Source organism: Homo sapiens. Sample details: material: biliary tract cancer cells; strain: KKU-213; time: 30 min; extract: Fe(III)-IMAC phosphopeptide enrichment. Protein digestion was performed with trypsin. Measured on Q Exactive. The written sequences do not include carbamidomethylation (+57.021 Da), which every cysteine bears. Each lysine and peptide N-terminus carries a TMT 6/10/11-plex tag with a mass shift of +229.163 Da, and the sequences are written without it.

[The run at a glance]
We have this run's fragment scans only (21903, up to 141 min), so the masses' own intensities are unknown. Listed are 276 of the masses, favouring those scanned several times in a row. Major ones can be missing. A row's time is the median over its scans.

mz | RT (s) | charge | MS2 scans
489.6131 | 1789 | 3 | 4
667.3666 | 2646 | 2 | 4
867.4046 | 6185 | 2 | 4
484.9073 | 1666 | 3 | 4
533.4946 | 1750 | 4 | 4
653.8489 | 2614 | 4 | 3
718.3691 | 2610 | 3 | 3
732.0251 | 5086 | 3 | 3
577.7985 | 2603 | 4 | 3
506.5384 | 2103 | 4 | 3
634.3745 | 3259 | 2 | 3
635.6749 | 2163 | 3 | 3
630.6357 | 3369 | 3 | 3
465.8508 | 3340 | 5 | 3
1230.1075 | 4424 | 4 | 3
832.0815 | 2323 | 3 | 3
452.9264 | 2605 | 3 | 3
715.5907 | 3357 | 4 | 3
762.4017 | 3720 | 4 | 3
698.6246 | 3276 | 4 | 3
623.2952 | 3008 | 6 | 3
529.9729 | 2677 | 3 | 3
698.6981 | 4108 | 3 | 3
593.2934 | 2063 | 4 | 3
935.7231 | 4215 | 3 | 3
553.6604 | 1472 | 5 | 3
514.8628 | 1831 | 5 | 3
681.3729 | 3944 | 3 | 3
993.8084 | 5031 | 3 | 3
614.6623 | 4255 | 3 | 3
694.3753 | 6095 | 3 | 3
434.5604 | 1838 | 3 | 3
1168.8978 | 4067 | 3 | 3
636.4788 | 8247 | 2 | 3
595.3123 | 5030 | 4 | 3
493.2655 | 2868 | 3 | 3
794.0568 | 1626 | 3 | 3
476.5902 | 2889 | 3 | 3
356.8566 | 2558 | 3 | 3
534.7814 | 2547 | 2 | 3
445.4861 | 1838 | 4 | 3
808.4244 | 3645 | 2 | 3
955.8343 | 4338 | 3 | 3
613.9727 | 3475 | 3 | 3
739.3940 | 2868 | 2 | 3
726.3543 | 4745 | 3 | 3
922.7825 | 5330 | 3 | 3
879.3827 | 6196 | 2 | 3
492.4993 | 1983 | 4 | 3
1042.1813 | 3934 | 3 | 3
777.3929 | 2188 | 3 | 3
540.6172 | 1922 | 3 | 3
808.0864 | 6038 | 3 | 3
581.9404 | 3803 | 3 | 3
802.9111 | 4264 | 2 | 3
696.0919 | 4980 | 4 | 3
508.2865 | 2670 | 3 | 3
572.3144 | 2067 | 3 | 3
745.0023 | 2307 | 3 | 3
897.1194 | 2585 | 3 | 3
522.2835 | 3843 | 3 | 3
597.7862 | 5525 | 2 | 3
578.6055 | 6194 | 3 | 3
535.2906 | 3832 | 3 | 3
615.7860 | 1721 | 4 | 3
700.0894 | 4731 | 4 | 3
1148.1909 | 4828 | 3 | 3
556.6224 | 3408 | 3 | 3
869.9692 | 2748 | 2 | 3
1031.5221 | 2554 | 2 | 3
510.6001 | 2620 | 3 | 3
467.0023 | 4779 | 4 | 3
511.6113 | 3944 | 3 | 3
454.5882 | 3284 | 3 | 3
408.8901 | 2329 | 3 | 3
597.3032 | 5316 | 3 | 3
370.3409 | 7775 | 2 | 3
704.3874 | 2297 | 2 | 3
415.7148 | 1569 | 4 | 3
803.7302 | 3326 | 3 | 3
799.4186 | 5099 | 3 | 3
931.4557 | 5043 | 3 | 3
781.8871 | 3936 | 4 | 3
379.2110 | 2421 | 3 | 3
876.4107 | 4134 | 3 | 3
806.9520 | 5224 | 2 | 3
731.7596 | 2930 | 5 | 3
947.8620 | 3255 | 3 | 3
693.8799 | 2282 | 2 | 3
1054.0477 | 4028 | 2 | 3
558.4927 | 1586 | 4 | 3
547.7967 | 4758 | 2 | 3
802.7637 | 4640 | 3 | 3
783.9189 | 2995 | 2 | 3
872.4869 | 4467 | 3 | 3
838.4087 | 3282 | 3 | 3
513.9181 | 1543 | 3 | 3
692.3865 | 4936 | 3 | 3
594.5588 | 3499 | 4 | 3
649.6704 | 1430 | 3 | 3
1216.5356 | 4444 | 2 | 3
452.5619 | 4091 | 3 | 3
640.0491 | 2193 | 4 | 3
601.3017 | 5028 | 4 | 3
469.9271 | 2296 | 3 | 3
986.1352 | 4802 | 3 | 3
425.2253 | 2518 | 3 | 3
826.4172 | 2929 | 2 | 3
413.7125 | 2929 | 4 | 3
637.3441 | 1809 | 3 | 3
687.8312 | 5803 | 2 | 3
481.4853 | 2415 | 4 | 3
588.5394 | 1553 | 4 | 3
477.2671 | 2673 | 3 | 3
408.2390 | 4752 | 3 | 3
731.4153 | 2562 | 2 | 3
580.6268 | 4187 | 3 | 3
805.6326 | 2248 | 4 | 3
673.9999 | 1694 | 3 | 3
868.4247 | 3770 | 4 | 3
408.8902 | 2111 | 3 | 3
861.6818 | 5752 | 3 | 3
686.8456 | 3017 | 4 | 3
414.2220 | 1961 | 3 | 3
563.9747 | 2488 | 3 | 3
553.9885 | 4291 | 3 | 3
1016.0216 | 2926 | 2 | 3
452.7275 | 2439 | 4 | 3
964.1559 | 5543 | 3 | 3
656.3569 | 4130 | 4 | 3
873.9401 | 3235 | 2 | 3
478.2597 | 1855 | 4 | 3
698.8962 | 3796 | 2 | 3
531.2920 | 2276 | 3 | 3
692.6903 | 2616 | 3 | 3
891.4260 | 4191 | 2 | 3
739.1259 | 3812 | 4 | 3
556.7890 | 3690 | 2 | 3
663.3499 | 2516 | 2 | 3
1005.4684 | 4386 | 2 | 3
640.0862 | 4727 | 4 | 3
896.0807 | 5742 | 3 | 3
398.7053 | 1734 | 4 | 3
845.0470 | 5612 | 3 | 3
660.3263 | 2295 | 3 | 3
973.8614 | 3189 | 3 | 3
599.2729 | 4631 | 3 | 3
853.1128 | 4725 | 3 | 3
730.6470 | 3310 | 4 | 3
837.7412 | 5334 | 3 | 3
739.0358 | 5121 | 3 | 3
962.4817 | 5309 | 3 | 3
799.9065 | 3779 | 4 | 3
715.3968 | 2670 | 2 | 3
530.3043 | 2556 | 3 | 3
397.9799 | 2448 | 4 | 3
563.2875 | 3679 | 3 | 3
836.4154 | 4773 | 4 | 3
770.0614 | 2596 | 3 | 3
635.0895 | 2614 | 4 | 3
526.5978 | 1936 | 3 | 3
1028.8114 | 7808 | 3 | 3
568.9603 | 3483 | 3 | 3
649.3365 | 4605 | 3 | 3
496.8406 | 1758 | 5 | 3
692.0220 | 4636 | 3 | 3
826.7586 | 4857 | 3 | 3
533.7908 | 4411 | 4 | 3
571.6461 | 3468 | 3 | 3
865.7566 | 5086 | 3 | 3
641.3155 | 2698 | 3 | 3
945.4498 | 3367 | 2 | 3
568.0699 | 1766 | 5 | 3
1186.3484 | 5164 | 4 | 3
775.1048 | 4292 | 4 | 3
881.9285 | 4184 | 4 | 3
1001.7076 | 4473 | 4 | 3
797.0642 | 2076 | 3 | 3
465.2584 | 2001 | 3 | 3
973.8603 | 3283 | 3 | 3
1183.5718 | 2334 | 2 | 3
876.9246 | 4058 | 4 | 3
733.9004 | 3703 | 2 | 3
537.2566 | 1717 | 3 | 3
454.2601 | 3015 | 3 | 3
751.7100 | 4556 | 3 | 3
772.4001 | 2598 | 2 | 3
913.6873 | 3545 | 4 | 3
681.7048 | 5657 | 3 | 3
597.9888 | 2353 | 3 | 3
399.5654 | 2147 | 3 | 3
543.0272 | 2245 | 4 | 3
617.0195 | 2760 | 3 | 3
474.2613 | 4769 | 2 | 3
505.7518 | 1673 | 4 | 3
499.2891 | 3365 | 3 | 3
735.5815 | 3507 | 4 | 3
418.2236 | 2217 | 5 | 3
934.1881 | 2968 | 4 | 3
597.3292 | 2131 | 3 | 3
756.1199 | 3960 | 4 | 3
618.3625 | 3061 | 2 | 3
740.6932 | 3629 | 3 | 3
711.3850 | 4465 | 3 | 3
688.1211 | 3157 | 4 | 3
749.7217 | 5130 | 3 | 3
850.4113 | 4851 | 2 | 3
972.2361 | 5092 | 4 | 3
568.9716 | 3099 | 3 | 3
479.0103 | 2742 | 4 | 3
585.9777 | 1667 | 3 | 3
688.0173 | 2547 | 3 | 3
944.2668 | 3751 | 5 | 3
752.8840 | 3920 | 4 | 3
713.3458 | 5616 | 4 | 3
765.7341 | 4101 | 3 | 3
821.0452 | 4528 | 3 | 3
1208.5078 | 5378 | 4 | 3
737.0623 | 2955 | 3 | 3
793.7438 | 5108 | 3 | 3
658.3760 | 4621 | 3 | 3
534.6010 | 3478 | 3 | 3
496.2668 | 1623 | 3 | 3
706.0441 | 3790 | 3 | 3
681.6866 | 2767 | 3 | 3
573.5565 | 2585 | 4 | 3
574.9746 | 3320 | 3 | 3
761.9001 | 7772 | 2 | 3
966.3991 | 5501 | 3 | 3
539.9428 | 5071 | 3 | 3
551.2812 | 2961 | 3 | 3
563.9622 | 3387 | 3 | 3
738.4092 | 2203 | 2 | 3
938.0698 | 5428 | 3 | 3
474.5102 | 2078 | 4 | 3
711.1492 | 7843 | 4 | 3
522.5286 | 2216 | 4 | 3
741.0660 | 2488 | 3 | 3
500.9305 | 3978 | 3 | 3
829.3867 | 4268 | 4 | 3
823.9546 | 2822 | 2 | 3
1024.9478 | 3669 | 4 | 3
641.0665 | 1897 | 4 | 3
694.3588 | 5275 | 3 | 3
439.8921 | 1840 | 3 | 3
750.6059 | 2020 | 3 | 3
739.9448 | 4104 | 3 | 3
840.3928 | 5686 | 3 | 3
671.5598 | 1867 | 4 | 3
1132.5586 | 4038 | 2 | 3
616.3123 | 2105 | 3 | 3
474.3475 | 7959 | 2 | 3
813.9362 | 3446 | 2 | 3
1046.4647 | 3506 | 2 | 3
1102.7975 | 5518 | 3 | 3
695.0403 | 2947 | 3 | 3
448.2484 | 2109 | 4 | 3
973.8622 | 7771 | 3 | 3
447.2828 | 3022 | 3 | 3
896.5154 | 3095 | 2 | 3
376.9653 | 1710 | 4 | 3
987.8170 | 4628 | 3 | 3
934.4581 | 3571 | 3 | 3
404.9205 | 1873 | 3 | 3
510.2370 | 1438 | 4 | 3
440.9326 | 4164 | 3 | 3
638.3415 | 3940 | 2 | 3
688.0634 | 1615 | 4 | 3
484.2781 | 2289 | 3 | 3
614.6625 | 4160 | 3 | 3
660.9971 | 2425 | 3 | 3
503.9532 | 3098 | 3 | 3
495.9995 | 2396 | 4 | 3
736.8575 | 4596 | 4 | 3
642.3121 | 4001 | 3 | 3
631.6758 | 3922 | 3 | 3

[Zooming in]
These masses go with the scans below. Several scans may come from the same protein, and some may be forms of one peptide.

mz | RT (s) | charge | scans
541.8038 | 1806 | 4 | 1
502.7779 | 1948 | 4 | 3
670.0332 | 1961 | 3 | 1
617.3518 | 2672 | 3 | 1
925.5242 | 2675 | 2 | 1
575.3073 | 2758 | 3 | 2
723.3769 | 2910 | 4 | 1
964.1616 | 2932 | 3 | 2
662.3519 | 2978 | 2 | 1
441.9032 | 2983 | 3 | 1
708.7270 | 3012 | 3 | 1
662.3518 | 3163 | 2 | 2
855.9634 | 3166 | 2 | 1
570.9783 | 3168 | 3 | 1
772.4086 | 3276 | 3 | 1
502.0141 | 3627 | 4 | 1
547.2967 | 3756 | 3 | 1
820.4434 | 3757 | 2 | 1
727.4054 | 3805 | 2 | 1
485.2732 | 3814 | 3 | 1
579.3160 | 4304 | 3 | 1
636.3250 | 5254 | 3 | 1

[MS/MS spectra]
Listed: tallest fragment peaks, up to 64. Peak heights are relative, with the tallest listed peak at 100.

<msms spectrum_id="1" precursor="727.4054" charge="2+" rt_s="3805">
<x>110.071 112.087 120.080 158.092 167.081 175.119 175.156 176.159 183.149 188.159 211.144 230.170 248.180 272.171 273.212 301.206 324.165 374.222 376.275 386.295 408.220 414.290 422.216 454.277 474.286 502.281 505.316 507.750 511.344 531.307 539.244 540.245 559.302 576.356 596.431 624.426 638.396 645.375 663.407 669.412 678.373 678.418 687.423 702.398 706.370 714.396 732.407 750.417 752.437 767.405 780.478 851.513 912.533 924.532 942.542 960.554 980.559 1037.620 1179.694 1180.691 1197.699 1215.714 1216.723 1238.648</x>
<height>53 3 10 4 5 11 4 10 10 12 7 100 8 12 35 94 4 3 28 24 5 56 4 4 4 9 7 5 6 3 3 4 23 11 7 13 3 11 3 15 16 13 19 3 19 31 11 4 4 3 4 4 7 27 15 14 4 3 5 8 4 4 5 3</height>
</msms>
First choice: ALPLSS(+79.97)AEK (very likely, 85%); or ALPLS(+79.97)SAEK (long shot, 15%)
Fragment annotation for the first candidate: y1 = 376.275; y2 = 505.316; y3 = 576.356; b1 = 301.206; b2 = 414.290; b3 = 511.344; b4 = 624.426; y4-98 = 645.375; y5-98 = 732.407; y7-98 = 942.542; b6-98 = 780.478; b7-98 = 851.513; b8-98 = 980.559; a1 = 273.212; a2 = 386.295; a4 = 596.431; precursor-98^2 = 678.418; cleaved tag = 230.170

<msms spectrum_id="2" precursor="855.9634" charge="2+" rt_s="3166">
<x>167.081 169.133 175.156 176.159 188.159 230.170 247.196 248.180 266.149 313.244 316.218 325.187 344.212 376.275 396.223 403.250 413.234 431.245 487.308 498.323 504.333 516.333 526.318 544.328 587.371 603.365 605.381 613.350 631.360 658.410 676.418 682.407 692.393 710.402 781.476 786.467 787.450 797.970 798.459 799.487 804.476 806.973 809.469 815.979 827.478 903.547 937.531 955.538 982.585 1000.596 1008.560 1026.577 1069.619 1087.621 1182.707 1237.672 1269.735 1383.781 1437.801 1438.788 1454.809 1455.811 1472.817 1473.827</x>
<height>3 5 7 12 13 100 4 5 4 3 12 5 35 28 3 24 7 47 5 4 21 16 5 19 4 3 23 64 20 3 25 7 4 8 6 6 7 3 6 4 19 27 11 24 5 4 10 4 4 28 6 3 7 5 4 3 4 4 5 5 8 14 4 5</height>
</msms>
First choice: NSLS(+79.97)PVQATQK (near certain, 99%)
Fragment annotation: y1 = 376.275; y2 = 504.333; y3 = 605.381; y4 = 676.418; y5 = 804.476; y6 = 903.547; y7 = 1000.596; b1 = 344.212; b2 = 431.245; b3 = 544.328; y2-17 = 487.308; y3-18 = 587.371; y4-18 = 658.410; y5-18 = 786.467; y5-17 = 787.450; y7-18 = 982.585; y8-98 = 1069.619; y9-98 = 1182.707; y10-98 = 1269.735; b2-18 = 413.234; b3-18 = 526.318; b4-98 = 613.350; b5-98 = 710.402; b6-98 = 809.469; b7-98 = 937.531; b8-98 = 1008.560; b10-98 = 1237.672; a1 = 316.218; a2 = 403.250; a3 = 516.333; precursor-98^2 = 806.973; internal PVQ = 325.187; internal PVQA = 396.223; cleaved tag = 230.170

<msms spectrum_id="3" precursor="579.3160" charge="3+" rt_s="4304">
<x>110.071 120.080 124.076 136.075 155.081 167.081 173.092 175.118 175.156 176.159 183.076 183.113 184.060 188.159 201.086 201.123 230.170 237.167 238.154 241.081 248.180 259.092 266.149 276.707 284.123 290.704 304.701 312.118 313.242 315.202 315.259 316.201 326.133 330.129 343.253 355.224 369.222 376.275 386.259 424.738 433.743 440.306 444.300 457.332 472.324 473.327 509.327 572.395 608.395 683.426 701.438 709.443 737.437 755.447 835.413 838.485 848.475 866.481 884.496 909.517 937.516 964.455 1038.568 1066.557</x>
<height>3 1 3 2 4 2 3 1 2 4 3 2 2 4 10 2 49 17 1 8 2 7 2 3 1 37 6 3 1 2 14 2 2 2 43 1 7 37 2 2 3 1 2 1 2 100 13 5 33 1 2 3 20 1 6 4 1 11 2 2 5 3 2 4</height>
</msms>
First choice: LPS(+79.97)VEEAEVPK (near certain, 99%)
Fragment annotation: y1 = 376.275; y2 = 473.327; y2^2 = 237.167; y3 = 572.395; y4 = 701.438; b1 = 343.253; b2 = 440.306; b5 = 835.413; b6 = 964.455; y4-18 = 683.426; y5-17 = 755.447; y6-17 = 884.496; b3-98 = 509.327; b4-98 = 608.395; b5-98 = 737.437; b6-98 = 866.481; b7-98 = 937.516; b8-98 = 1066.557; a1 = 315.259; internal EA-28 = 173.092; internal EA-18 = 183.076; internal EA = 201.086; internal EE-18 = 241.081; internal EE = 259.092; internal EEA-18 = 312.118; internal EEA = 330.129; cleaved tag = 230.170

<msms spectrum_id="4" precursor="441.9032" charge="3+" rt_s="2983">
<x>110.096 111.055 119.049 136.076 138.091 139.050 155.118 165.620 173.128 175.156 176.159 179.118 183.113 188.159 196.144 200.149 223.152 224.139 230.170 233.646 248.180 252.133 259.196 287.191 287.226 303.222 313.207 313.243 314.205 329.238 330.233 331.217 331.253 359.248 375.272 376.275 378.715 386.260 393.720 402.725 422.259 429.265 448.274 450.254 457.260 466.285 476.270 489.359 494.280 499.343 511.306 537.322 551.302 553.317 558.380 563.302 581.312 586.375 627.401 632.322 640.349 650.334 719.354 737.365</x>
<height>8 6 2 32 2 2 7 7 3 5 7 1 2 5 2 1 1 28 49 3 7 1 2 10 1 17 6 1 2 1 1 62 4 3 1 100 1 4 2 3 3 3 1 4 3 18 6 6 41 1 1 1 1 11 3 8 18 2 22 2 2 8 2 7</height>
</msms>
First choice: TYSSS(+79.97)LK (toss-up, 55%); or TYSS(+79.97)SLK (toss-up, 45%)
Fragment annotation for the first candidate: y1 = 376.275; y2 = 489.359; b1 = 331.217; b2 = 494.280; b3 = 581.312; y1-17 = 359.248; y3-98 = 558.380; b2-18 = 476.270; b3-18 = 563.302; b4-18 = 650.334; b5-98 = 737.365; a1 = 303.222; a2 = 466.285; a3 = 553.317; imm. Y = 136.076; cleaved tag = 230.170

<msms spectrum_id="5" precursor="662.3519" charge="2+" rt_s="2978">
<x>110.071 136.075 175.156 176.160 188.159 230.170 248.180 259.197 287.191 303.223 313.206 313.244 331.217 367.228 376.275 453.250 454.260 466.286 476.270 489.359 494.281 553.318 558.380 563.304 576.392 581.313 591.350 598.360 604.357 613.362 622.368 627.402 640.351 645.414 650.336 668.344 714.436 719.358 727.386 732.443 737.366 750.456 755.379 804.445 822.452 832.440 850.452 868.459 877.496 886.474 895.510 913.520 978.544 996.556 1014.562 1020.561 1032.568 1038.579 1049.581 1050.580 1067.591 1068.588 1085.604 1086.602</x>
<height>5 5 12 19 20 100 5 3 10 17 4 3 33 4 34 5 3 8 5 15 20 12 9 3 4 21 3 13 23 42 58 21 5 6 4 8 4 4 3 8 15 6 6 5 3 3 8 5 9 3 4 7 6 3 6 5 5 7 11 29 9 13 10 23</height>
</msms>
First choice: TYSSS(+79.97)LK (likely, 80%); or TYSS(+79.97)SLK (long shot, 20%)
Fragment annotation for the first candidate: y1 = 376.275; y2 = 489.359; b1 = 331.217; b2 = 494.281; b3 = 581.313; b4 = 668.344; y3-98 = 558.380; y4-98 = 645.414; y5-98 = 732.443; y6-98 = 895.510; b2-18 = 476.270; b3-18 = 563.304; b4-18 = 650.336; b5-98 = 737.366; b6-98 = 850.452; a1 = 303.223; a2 = 466.286; a3 = 553.318; a4 = 640.351; precursor-98^2 = 613.362; imm. Y = 136.075; cleaved tag = 230.170

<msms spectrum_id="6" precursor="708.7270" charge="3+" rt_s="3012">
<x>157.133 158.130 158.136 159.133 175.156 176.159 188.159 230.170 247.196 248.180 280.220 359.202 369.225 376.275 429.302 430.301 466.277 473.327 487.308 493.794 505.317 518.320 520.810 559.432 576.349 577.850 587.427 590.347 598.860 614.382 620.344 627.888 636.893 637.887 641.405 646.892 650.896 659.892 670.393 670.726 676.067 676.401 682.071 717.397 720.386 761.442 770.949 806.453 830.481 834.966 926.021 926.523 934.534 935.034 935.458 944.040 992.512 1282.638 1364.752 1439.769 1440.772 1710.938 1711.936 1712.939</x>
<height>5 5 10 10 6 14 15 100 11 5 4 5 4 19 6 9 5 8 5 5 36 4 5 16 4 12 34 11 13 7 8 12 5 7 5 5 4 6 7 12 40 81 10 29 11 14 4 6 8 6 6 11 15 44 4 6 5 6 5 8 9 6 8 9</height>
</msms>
First choice: KPS(+79.97)ASERLPDEK (toss-up, 50%); or KPSAS(+79.97)ERLPDEK (toss-up, 45%)
Fragment annotation for the first candidate: y1 = 376.275; y2 = 505.317; y3 = 620.344; y4 = 717.397; y4^2 = 359.202; y5 = 830.481; y6^2 = 493.794; b1 = 587.427; y2-18 = 487.308; y11-98 = 1439.769; y11-98^2 = 720.386; b5-17 = 992.512; b6-98^2 = 520.810; b7-98^2 = 598.860; b10-98^2 = 761.442; a1 = 559.432; precursor-98^3 = 676.067; cleaved tag = 230.170; precursor-98^3+i = 676.401; y11-98+i = 1440.772

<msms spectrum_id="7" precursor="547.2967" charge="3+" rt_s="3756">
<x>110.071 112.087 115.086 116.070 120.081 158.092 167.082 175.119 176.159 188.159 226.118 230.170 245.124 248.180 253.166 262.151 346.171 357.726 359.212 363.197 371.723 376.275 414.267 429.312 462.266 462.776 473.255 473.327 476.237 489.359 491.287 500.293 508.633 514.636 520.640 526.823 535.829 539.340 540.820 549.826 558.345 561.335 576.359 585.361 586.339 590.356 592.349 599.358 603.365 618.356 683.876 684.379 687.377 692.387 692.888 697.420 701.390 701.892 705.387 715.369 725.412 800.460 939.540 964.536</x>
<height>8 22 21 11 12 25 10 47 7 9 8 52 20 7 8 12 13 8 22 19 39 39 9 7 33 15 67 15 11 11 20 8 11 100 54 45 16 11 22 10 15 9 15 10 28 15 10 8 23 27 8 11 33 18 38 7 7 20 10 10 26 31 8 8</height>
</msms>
First choice: ENLRLS(+79.97)GVVTSR (near certain, 99%)
Fragment annotation: y1 = 175.119; y2 = 262.151; y3 = 363.197; y4 = 462.266; y5 = 561.335; y6 = 618.356; b1 = 359.212; b2 = 473.255; b3 = 586.339; b4^2 = 371.723; y1-17 = 158.092; y2-17 = 245.124; y3-17 = 346.171; y7-98 = 687.377; y8-98 = 800.460; y11-98^2 = 592.349; b4-17 = 725.412; b6-98^2 = 462.776; b7-98^2 = 491.287; b8-98^2 = 540.820; b9-98^2 = 590.356; a3 = 558.345; precursor-98^3 = 514.636; imm. R-17 = 112.087; cleaved tag = 230.170

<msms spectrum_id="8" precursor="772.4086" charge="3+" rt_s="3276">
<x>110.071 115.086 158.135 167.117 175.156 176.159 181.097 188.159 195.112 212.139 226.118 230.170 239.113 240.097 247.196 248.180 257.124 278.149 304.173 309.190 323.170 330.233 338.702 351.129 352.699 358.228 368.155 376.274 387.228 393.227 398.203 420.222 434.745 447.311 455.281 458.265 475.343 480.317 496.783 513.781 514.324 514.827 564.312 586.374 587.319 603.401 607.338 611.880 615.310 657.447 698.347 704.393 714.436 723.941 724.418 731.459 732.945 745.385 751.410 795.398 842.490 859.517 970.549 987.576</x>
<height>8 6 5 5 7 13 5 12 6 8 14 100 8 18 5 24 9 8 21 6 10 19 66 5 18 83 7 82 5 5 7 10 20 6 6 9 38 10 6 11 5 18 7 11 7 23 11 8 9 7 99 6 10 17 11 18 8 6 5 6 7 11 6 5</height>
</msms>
First choice: QPCT(+79.97)PPPQLQQQQVK (very likely, 90%)
Fragment annotation: y1 = 376.274; y2 = 475.343; y3 = 603.401; y4 = 731.459; y5 = 859.517; y6 = 987.576; b1 = 358.228; b2 = 455.281; b3 = 615.310; y3-17 = 586.374; y4-17 = 714.436; y5-17 = 842.490; y6-17 = 970.549; b4-98 = 698.347; b5-98 = 795.398; a1 = 330.233; a3 = 587.319; internal PP-28 = 167.117; internal PP = 195.112; internal PQ = 226.118; internal QQ = 257.124; internal PPQ = 323.170; internal PPPQ = 420.222; internal PPQLQ = 564.312; cleaved tag = 230.170

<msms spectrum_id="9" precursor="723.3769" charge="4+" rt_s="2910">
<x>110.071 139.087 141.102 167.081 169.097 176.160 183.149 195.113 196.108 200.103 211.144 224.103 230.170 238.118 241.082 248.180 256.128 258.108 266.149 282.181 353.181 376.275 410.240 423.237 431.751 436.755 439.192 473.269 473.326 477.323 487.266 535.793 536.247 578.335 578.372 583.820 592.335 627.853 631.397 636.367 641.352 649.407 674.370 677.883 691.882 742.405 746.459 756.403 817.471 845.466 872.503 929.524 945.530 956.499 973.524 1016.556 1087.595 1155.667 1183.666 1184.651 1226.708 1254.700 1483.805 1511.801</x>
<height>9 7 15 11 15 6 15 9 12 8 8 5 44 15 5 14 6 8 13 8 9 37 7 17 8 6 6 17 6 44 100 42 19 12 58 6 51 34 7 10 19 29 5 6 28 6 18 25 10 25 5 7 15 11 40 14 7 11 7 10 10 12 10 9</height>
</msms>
First choice: RATASEQPLAQEPPASGGS(+79.97)PATTK (near certain, 98%)
Fragment annotation: y1 = 376.275; y2 = 477.323; y3 = 578.372; y4 = 649.407; y5 = 746.459; b6 = 845.466; b6^2 = 423.237; b7 = 973.524; b7^2 = 487.266; b8^2 = 535.793; b9 = 1183.666; b9^2 = 592.335; b10 = 1254.700; b10^2 = 627.853; b11^2 = 691.882; b12 = 1511.801; b12^2 = 756.403; y4-18 = 631.397; y7-98 = 872.503; y7-98^2 = 436.755; y8-98 = 929.524; y9-98 = 1016.556; y10-98 = 1087.595; y11-98 = 1184.651; y12-98^2 = 641.352; b7-17 = 956.499; b9-17^2 = 583.820; a6 = 817.471; a7 = 945.530; a9 = 1155.667; a10 = 1226.708; a12 = 1483.805; internal PA-28 = 141.102; internal PA = 169.097; internal PL-28 = 183.149; internal PP = 195.113; internal AQ = 200.103; internal PL = 211.144; internal PAS-18 = 238.118; internal PAS = 256.128; internal EQ = 258.108; internal PPA = 266.149; internal PLA = 282.181; internal PPAS = 353.181; internal QPLA = 410.240; cleaved tag = 230.170

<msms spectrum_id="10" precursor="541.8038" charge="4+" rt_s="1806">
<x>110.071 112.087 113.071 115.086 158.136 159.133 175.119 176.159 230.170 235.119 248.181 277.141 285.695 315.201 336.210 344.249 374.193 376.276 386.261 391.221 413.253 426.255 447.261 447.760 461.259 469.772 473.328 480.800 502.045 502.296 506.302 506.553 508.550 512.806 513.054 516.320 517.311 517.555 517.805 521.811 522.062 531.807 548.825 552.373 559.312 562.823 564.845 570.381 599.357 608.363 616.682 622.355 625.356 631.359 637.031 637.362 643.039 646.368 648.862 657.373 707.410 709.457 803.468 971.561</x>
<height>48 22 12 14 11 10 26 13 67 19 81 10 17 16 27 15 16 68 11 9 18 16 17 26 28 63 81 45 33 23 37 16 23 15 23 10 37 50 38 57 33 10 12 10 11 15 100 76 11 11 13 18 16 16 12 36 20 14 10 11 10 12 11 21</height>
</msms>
First choice: RERPTS(+79.97)PAPHRPPK (likely, 75%); or RERPT(+79.97)SPAPHRPPK (long shot, 25%)
Fragment annotation for the first candidate: y1 = 376.276; y2 = 473.328; y3 = 570.381; y3^2 = 285.695; y6^2 = 480.800; y7^2 = 516.320; y8^2 = 564.845; b3^2 = 336.210; y3-18 = 552.373; y4-17 = 709.457; y9-98^2 = 599.357; b5-18^2 = 426.255; b6-98^2 = 469.772; precursor-98^4 = 517.311; internal PHR = 391.221; internal PAPHR = 559.312; imm. H = 110.071; imm. R-17 = 112.087; cleaved tag = 230.170

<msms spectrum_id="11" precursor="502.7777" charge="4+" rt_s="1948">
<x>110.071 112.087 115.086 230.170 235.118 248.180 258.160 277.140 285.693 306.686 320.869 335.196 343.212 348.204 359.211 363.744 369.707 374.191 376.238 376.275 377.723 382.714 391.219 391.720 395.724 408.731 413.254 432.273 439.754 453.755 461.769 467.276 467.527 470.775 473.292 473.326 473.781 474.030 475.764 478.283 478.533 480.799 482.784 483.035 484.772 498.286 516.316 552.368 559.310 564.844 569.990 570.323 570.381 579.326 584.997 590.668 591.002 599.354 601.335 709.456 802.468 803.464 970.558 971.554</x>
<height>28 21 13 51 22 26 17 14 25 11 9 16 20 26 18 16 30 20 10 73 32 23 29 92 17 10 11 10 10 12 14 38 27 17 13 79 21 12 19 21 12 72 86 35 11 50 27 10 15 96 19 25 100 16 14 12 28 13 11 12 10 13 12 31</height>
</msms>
First choice: ERPTS(+79.97)PAPHRPPK (very likely, 90%); or ERPT(+79.97)SPAPHRPPK (long shot, 10%)
Fragment annotation for the first candidate: y1 = 376.275; y2 = 473.326; y3 = 570.381; y3^2 = 285.693; y4^2 = 363.744; y5^2 = 432.273; y6^2 = 480.799; y6^3 = 320.869; y7^2 = 516.316; y8^2 = 564.844; b1 = 359.211; b2^2 = 258.160; b3^2 = 306.686; y3-18 = 552.368; y4-17 = 709.456; y9-98^2 = 599.354; b2-17 = 498.286; b4-18^2 = 348.204; b5-98^2 = 391.720; b7-98^2 = 475.764; precursor-98^4 = 478.283; internal PH = 235.118; internal PHR = 391.219; internal PAPHR = 559.310; imm. H = 110.071; imm. R-17 = 112.087; cleaved tag = 230.170; precursor-98^4+i = 478.533

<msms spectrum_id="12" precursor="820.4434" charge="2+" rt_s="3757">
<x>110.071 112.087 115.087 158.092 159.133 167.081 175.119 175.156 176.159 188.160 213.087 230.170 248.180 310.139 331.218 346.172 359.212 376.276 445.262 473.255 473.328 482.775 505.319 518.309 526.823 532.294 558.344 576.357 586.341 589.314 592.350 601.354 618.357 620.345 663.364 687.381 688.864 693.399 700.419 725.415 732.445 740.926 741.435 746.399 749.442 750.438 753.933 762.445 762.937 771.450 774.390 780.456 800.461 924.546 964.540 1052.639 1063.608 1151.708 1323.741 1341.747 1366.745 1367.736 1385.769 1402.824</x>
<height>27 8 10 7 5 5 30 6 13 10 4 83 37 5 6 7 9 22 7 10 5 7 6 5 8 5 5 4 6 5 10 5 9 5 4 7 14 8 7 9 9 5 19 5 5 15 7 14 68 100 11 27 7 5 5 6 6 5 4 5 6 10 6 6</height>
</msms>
Same neutral mass as scan 7, in a different charge state and at about the same time. The peaks in common include scan 7's b1, b2, b3, y1 and y6.
First choice: ENLRLS(+79.97)GVVTSR (near certain, 98%)
Fragment annotation: y1 = 175.119; y6 = 618.357; b1 = 359.212; b2 = 473.255; b3 = 586.341; y1-17 = 158.092; y3-17 = 346.172; y7-98 = 687.381; y8-98 = 800.461; y11-98^2 = 592.350; b4-17 = 725.415; b6-98 = 924.546; a1 = 331.218; a2 = 445.262; a3 = 558.344; precursor-98^2 = 771.450; imm. R-17 = 112.087; cleaved tag = 230.170

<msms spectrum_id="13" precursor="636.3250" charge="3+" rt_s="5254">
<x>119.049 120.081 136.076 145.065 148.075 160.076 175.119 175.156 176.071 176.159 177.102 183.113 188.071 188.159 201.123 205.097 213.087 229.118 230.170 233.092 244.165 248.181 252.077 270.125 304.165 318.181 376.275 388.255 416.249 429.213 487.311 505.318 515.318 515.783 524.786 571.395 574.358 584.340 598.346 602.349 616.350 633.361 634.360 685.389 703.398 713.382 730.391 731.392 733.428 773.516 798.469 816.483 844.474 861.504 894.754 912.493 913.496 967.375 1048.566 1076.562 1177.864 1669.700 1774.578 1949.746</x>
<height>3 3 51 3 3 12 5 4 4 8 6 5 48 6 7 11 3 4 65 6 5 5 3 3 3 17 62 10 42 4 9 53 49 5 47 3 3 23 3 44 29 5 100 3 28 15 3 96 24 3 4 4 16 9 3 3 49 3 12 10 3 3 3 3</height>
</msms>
First choice: WVSELS(+79.97)YVEEK (near certain, 99%)
Fragment annotation: y1 = 376.275; y2 = 505.318; y3 = 634.360; y4 = 733.428; b1 = 416.249; b2 = 515.318; b3 = 602.349; b4 = 731.392; b5 = 844.474; y2-18 = 487.311; y3-18 = 616.350; b3-18 = 584.340; b4-18 = 713.382; b6-98 = 913.496; b7-98 = 1076.562; a1 = 388.255; a3 = 574.358; a4 = 703.398; a5 = 816.483; internal VE-28 = 201.123; internal VE = 229.118; imm. Y = 136.076; cleaved tag = 230.170

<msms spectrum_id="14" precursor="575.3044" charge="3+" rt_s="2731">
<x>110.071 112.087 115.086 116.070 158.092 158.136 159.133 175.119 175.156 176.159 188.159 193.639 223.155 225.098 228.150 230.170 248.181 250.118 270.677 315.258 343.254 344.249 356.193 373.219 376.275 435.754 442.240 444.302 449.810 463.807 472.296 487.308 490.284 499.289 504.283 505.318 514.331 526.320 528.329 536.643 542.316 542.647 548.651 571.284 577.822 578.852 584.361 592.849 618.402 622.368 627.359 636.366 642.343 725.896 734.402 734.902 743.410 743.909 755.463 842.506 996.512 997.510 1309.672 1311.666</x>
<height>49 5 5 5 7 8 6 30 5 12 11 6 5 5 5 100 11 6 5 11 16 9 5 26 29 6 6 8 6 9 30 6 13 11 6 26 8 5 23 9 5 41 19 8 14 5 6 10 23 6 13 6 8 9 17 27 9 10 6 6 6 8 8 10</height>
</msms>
First choice: LEPKEES(+79.97)PTR (near certain, 99%)
Fragment annotation: y1 = 175.119; y3 = 373.219; b1 = 343.254; b2 = 472.296; b4^2 = 463.807; b5^2 = 528.329; b6^2 = 592.849; y1-17 = 158.092; y3-17 = 356.193; y4-98 = 442.240; y5-98 = 571.284; y8-98^2 = 577.822; y9-98^2 = 642.343; b7-98^2 = 627.359; a1 = 315.258; a2 = 444.302; precursor-98^3 = 542.647; internal EPK = 584.361; imm. R-17 = 112.087; cleaved tag = 230.170

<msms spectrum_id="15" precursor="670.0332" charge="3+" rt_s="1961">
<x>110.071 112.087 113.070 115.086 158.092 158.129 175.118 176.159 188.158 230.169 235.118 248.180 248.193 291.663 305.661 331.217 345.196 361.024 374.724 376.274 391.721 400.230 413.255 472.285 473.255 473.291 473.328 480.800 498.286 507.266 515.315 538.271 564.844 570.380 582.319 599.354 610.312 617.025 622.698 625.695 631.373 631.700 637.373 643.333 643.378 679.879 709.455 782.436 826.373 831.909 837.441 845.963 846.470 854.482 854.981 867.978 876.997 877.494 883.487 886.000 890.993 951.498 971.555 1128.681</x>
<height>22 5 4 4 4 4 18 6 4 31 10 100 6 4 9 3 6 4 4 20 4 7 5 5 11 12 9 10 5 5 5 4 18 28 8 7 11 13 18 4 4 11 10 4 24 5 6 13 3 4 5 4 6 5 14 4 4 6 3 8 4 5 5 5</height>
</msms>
Same neutral mass as scan 11, in a different charge state and at about the same time. Recurring here: scan 11's y1, y2, y3, y6^2 and y8^2.
First choice: ERPTS(+79.97)PAPHRPPK (near certain, 98%)
Fragment annotation: y1 = 376.274; y2 = 473.328; y3 = 570.380; y6^2 = 480.800; y8 = 1128.681; y8^2 = 564.844; b2 = 515.315; y4-17 = 709.455; y6-17^2 = 472.285; y9-98^2 = 599.354; b2-17 = 498.286; b5-98 = 782.436; b5-98^2 = 391.721; a1 = 331.217; precursor-98^3 = 637.373; imm. H = 110.071; imm. R-17 = 112.087; cleaved tag = 230.169

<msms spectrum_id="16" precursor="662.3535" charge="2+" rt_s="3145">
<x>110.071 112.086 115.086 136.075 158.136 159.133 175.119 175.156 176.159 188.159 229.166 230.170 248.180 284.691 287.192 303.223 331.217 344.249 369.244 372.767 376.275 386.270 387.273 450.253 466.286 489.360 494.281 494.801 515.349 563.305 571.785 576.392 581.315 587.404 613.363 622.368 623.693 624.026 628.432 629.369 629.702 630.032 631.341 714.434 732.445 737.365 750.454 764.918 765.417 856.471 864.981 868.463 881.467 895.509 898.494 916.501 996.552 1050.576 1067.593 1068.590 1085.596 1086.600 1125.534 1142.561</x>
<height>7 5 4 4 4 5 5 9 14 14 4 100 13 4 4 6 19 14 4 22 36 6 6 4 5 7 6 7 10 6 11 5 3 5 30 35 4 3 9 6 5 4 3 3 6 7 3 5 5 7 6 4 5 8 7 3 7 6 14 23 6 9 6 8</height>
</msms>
First choice: TYSS(+79.97)SLK (likely, 75%); or TYS(+79.97)SSLK (long shot, 20%)
Fragment annotation for the first candidate: y1 = 376.275; y2 = 489.360; y3 = 576.392; b1 = 331.217; b2 = 494.281; b3 = 581.315; y5-98 = 732.445; y6-98 = 895.509; b3-18 = 563.305; b5-98 = 737.365; a1 = 303.223; a2 = 466.286; precursor-98^2 = 613.363; imm. Y = 136.075; cleaved tag = 230.170

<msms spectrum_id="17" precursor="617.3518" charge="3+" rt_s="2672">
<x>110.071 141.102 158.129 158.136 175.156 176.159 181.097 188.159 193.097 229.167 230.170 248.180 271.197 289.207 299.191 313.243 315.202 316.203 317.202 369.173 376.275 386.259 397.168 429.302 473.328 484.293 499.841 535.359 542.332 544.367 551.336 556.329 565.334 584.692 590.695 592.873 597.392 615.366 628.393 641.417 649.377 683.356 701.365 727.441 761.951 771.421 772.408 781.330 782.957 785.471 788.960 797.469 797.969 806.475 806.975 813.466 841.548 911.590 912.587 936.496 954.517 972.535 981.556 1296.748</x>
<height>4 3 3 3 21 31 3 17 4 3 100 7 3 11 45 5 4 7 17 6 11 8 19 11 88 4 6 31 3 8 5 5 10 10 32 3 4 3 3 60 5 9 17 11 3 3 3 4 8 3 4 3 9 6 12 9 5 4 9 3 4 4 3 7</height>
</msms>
First choice: S(+79.97)PTADAKPAPK (near certain, 98%)
Fragment annotation: y1 = 376.275; y2 = 473.328; y3 = 544.367; y4 = 641.417; y5^2 = 499.841; y6^2 = 535.359; y7^2 = 592.873; y8^2 = 628.393; y10^2 = 727.441; b1 = 397.168; b5 = 781.330; b5-98 = 683.356; b7-98^2 = 556.329; a1 = 369.173; precursor-98^3 = 584.692; internal AKPA = 597.392; internal ADAK = 615.366; internal PTADAK = 813.466; cleaved tag = 230.170

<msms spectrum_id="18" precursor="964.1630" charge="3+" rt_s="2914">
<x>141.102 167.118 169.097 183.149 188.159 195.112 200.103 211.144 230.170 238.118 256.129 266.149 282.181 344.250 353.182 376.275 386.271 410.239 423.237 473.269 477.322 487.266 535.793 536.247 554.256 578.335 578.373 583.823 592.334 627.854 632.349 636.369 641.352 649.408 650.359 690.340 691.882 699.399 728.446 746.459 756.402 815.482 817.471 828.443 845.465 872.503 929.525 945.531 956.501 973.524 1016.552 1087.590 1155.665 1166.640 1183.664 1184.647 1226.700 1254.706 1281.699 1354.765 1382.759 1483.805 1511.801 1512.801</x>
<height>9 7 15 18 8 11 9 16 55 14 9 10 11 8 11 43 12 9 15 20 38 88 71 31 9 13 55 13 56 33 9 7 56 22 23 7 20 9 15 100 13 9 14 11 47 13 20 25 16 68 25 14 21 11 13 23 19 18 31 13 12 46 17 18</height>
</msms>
The same neutral mass as scan 9, in a different charge state and at about the same time. Shared peaks include scan 9's b11^2, b12, b12^2, y1, y2, y3, y4 and y5.
First choice: RATASEQPLAQEPPASGGS(+79.97)PATTK (near certain, 99%)
Fragment annotation: y1 = 376.275; y2 = 477.322; y3 = 578.373; y4 = 649.408; y5 = 746.459; y12^2 = 690.340; b1 = 386.271; b6 = 845.465; b6^2 = 423.237; b7 = 973.524; b7^2 = 487.266; b8^2 = 535.793; b9 = 1183.664; b9^2 = 592.334; b10 = 1254.706; b10^2 = 627.854; b11 = 1382.759; b11^2 = 691.882; b12 = 1511.801; b12^2 = 756.402; y5-18 = 728.446; y6-98 = 815.482; y7-98 = 872.503; y8-98 = 929.525; y9-98 = 1016.552; y10-98 = 1087.590; y11-98 = 1184.647; y12-98 = 1281.699; y12-98^2 = 641.352; b5-17 = 699.399; b6-17 = 828.443; b7-17 = 956.501; b9-17 = 1166.640; b9-17^2 = 583.823; a6 = 817.471; a7 = 945.531; a9 = 1155.665; a10 = 1226.700; a11 = 1354.765; a12 = 1483.805; internal PA-28 = 141.102; internal PP-28 = 167.118; internal PA = 169.097; internal PL-28 = 183.149; internal PP = 195.112; internal AQ = 200.103; internal PL = 211.144; internal PAS-18 = 238.118; internal PAS = 256.129; internal PPA = 266.149; internal PLA = 282.181; internal PPAS = 353.182; internal QPLA = 410.239; cleaved tag = 230.170; b12+i = 1512.801

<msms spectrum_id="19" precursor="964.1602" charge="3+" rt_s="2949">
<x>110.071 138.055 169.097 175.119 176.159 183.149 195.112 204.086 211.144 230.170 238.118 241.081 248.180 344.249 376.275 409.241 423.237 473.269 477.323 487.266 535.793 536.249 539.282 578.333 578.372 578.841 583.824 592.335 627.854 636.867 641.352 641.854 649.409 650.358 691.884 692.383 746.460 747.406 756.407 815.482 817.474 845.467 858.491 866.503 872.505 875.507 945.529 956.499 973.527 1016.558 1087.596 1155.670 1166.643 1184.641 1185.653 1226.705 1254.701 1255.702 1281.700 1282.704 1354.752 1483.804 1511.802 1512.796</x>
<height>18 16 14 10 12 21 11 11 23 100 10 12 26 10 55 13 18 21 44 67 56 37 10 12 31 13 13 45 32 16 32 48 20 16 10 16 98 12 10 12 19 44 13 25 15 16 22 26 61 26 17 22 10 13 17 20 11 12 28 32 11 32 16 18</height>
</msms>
The same precursor as scan 18. Shared peaks include that scan's b11^2, b12, b12^2, y1, y2, y3, y4 and y5.
First choice: RATASEQPLAQEPPASGGS(+79.97)PATTK (near certain, 98%)
Fragment annotation: y1 = 376.275; y2 = 477.323; y3 = 578.372; y4 = 649.409; y5 = 746.460; b6 = 845.467; b6^2 = 423.237; b7 = 973.527; b7^2 = 487.266; b8^2 = 535.793; b9^2 = 592.335; b10 = 1254.701; b10^2 = 627.854; b11^2 = 691.884; b12 = 1511.802; b12^2 = 756.407; y6-98 = 815.482; y7-98 = 872.505; y9-98 = 1016.558; y10-98 = 1087.596; y11-98 = 1184.641; y12-98 = 1281.700; y12-98^2 = 641.352; b7-17 = 956.499; b9-17 = 1166.643; b9-17^2 = 583.824; b12-18^2 = 747.406; a6 = 817.474; a7 = 945.529; a10 = 1226.705; a12 = 1483.804; internal PA = 169.097; internal PL-28 = 183.149; internal PP = 195.112; internal PL = 211.144; internal PLAQE = 539.282; cleaved tag = 230.170; y12-98^2+i = 641.854; b11^2+i = 692.383; y11-98+i = 1185.653; b10+i = 1255.702; y12-98+i = 1282.704; b12+i = 1512.796

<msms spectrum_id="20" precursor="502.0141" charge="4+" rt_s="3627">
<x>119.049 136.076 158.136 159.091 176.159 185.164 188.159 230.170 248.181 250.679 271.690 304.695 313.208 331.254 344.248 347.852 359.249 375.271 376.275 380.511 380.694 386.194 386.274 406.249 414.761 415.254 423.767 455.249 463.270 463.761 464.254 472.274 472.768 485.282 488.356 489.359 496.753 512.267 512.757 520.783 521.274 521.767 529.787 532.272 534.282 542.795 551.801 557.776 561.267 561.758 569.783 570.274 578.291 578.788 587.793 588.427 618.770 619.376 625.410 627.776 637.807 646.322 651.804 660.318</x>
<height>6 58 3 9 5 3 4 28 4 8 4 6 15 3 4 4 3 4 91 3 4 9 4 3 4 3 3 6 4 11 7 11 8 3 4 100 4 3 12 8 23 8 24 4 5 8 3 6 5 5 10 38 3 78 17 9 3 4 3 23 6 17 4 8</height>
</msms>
First choice: RRT(+79.97)WDDDYVLK (near certain, 99%)
Fragment annotation: y1 = 376.275; y2 = 489.359; y3 = 588.427; b1 = 386.274; b2^2 = 271.690; b6^3 = 380.511; b7^2 = 627.776; y1-17 = 359.249; b3-98 = 625.410; b3-98^2 = 313.208; b4-98^2 = 406.249; b5-98^2 = 463.761; b6-98^2 = 521.274; b7-98^2 = 578.788; b7-18^2 = 618.770; b8-98^2 = 660.318; imm. Y = 136.076; imm. W = 159.091; cleaved tag = 230.170

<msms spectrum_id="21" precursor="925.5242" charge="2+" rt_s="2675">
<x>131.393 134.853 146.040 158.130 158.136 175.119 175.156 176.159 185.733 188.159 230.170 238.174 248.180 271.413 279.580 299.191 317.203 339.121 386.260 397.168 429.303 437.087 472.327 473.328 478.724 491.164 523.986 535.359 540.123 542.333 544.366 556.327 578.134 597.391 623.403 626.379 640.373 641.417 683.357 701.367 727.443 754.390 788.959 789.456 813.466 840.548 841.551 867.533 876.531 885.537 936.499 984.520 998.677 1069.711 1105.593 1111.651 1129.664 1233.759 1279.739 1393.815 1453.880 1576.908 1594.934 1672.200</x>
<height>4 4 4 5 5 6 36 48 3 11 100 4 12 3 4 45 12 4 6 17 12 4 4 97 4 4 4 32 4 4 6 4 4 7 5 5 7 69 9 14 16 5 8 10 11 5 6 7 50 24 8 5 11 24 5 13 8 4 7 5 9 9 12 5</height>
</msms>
The same neutral mass as scan 17, in a different charge state and at about the same time. Recurring here: that scan's b1, y2, y3, y4, y6^2 and y10^2.
First choice: S(+79.97)PTADAKPAPK (near certain, 99%)
Fragment annotation: y2 = 473.328; y3 = 544.366; y4 = 641.417; y5 = 998.677; y6 = 1069.711; y6^2 = 535.359; y10 = 1453.880; y10^2 = 727.443; b1 = 397.168; y4-18 = 623.403; b5-98 = 683.357; b6-98 = 754.390; b7-98 = 1111.651; b7-98^2 = 556.327; b9-98 = 1279.739; b9-98^2 = 640.373; precursor-98^2 = 876.531; internal AK = 429.303; internal AKPA = 597.391; internal PTADAK = 813.466; cleaved tag = 230.170

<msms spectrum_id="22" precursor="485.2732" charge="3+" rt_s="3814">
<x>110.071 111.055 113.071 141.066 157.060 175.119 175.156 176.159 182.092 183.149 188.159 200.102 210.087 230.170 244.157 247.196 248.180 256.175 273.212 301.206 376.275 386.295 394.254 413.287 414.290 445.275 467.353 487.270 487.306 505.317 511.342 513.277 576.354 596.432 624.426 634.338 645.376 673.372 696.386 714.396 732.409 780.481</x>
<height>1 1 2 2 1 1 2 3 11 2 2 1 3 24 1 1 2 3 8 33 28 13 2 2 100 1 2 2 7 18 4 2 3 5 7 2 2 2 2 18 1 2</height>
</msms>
Same neutral mass as scan 1, in a different charge state and at about the same time. The peaks in common include scan 1's b1, b2, b3, b4, y1, y2 and y3.
First choice: ALPLSS(+79.97)AEK (likely, 65%); or ALPLS(+79.97)SAEK (long shot, 35%)
Fragment annotation for the first candidate: y1 = 376.275; y2 = 505.317; y3 = 576.354; b1 = 301.206; b2 = 414.290; b3 = 511.342; b4 = 624.426; y2-18 = 487.306; y2-18^2 = 244.157; y4-98 = 645.376; y5-98 = 732.409; b6-98 = 780.481; a1 = 273.212; a2 = 386.295; a4 = 596.432; cleaved tag = 230.170

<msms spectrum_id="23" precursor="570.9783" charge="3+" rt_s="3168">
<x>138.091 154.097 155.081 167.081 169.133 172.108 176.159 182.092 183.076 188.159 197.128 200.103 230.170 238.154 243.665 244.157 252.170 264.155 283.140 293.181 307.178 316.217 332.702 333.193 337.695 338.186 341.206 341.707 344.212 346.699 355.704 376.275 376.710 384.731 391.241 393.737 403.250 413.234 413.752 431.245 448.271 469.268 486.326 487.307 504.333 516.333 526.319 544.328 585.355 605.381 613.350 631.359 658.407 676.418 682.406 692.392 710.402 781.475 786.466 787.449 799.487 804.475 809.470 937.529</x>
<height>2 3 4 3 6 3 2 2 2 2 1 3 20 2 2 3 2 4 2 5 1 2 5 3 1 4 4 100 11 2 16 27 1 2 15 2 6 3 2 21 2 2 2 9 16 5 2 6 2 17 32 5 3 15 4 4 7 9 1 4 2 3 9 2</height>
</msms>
Same neutral mass as scan 2, in a different charge state and at about the same time. Recurring here: scan 2's b1, b2, b3, y1, y2, y3, y4 and y5.
First choice: NSLS(+79.97)PVQATQK (near certain, 99%)
Fragment annotation: y1 = 376.275; y2 = 504.333; y3 = 605.381; y4 = 676.418; y5 = 804.475; b1 = 344.212; b2 = 431.245; b3 = 544.328; y2-18 = 486.326; y2-17 = 487.307; y2-17^2 = 244.157; y4-18 = 658.407; y5-18 = 786.466; y5-17 = 787.449; y5-18^2 = 393.737; b2-18 = 413.234; b3-18 = 526.319; b4-98 = 613.350; b5-98 = 710.402; b6-98 = 809.470; b7-98 = 937.529; a1 = 316.217; a2 = 403.250; a3 = 516.333; internal PV-28 = 169.133; internal QA-28 = 172.108; internal PV = 197.128; internal QA = 200.103; cleaved tag = 230.170

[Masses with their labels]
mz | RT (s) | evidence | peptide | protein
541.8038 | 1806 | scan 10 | RERPTS(+79.97)PAPHRPPK (site uncertain) | SIRT6
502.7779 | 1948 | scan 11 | ERPTS(+79.97)PAPHRPPK (site uncertain) | SIRT6
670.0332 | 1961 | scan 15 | ERPTS(+79.97)PAPHRPPK | SIRT6
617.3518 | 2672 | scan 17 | S(+79.97)PTADAKPAPK | LAD1
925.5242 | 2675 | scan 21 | S(+79.97)PTADAKPAPK | LAD1
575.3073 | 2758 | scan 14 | LEPKEES(+79.97)PTR | SIRT6
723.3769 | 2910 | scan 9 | RATASEQPLAQEPPASGGS(+79.97)PATTK | LAD1
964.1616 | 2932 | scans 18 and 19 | RATASEQPLAQEPPASGGS(+79.97)PATTK | LAD1
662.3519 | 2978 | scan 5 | TYSSS(+79.97)LK (site uncertain) | LAD1
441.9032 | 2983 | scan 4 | TYSSS(+79.97)LK (site uncertain) | LAD1
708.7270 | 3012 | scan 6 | KPS(+79.97)ASERLPDEK (site uncertain) | PCM1
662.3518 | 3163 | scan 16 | TYSS(+79.97)SLK (site uncertain) | LAD1
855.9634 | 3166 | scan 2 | NSLS(+79.97)PVQATQK | LAD1
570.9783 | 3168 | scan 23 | NSLS(+79.97)PVQATQK | LAD1
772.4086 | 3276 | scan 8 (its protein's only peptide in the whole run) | QPCT(+79.97)PPPQLQQQQVK | SPRR1B (rests on one peptide)
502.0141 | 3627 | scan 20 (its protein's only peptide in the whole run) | RRT(+79.97)WDDDYVLK | HECTD1 (rests on one peptide)
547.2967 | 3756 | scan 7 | ENLRLS(+79.97)GVVTSR | LAD1
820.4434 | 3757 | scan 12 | ENLRLS(+79.97)GVVTSR | LAD1
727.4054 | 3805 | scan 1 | ALPLSS(+79.97)AEK (site uncertain) | DICER1
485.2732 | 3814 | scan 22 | ALPLSS(+79.97)AEK (site uncertain) | DICER1
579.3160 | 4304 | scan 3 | LPS(+79.97)VEEAEVPK | LAD1
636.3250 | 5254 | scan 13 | WVSELS(+79.97)YVEEK | PCM1

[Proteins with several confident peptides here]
- Scans 2, 3, 4, 5, 7, 9, 12, 16, 17, 18, 19, 21 and 23: 6 peptides of Ladinin-1 (LAD1, O00515). These scans cover residues 62-72, 120-130, 272-306, 361-367 and 463-474 of its 517 residues.
- Scans 6 and 13: 2 peptides of Pericentriolar material 1 protein (PCM1, Q15154). These scans cover residues 382-393 and 986-996 of its 2024 residues.
- Scans 10, 11, 14 and 15: 3 peptides of NAD-dependent protein deacylase sirtuin-6 (SIRT6, Q8N6T7). These scans cover residues 297-306 and 333-346 of its 355 residues.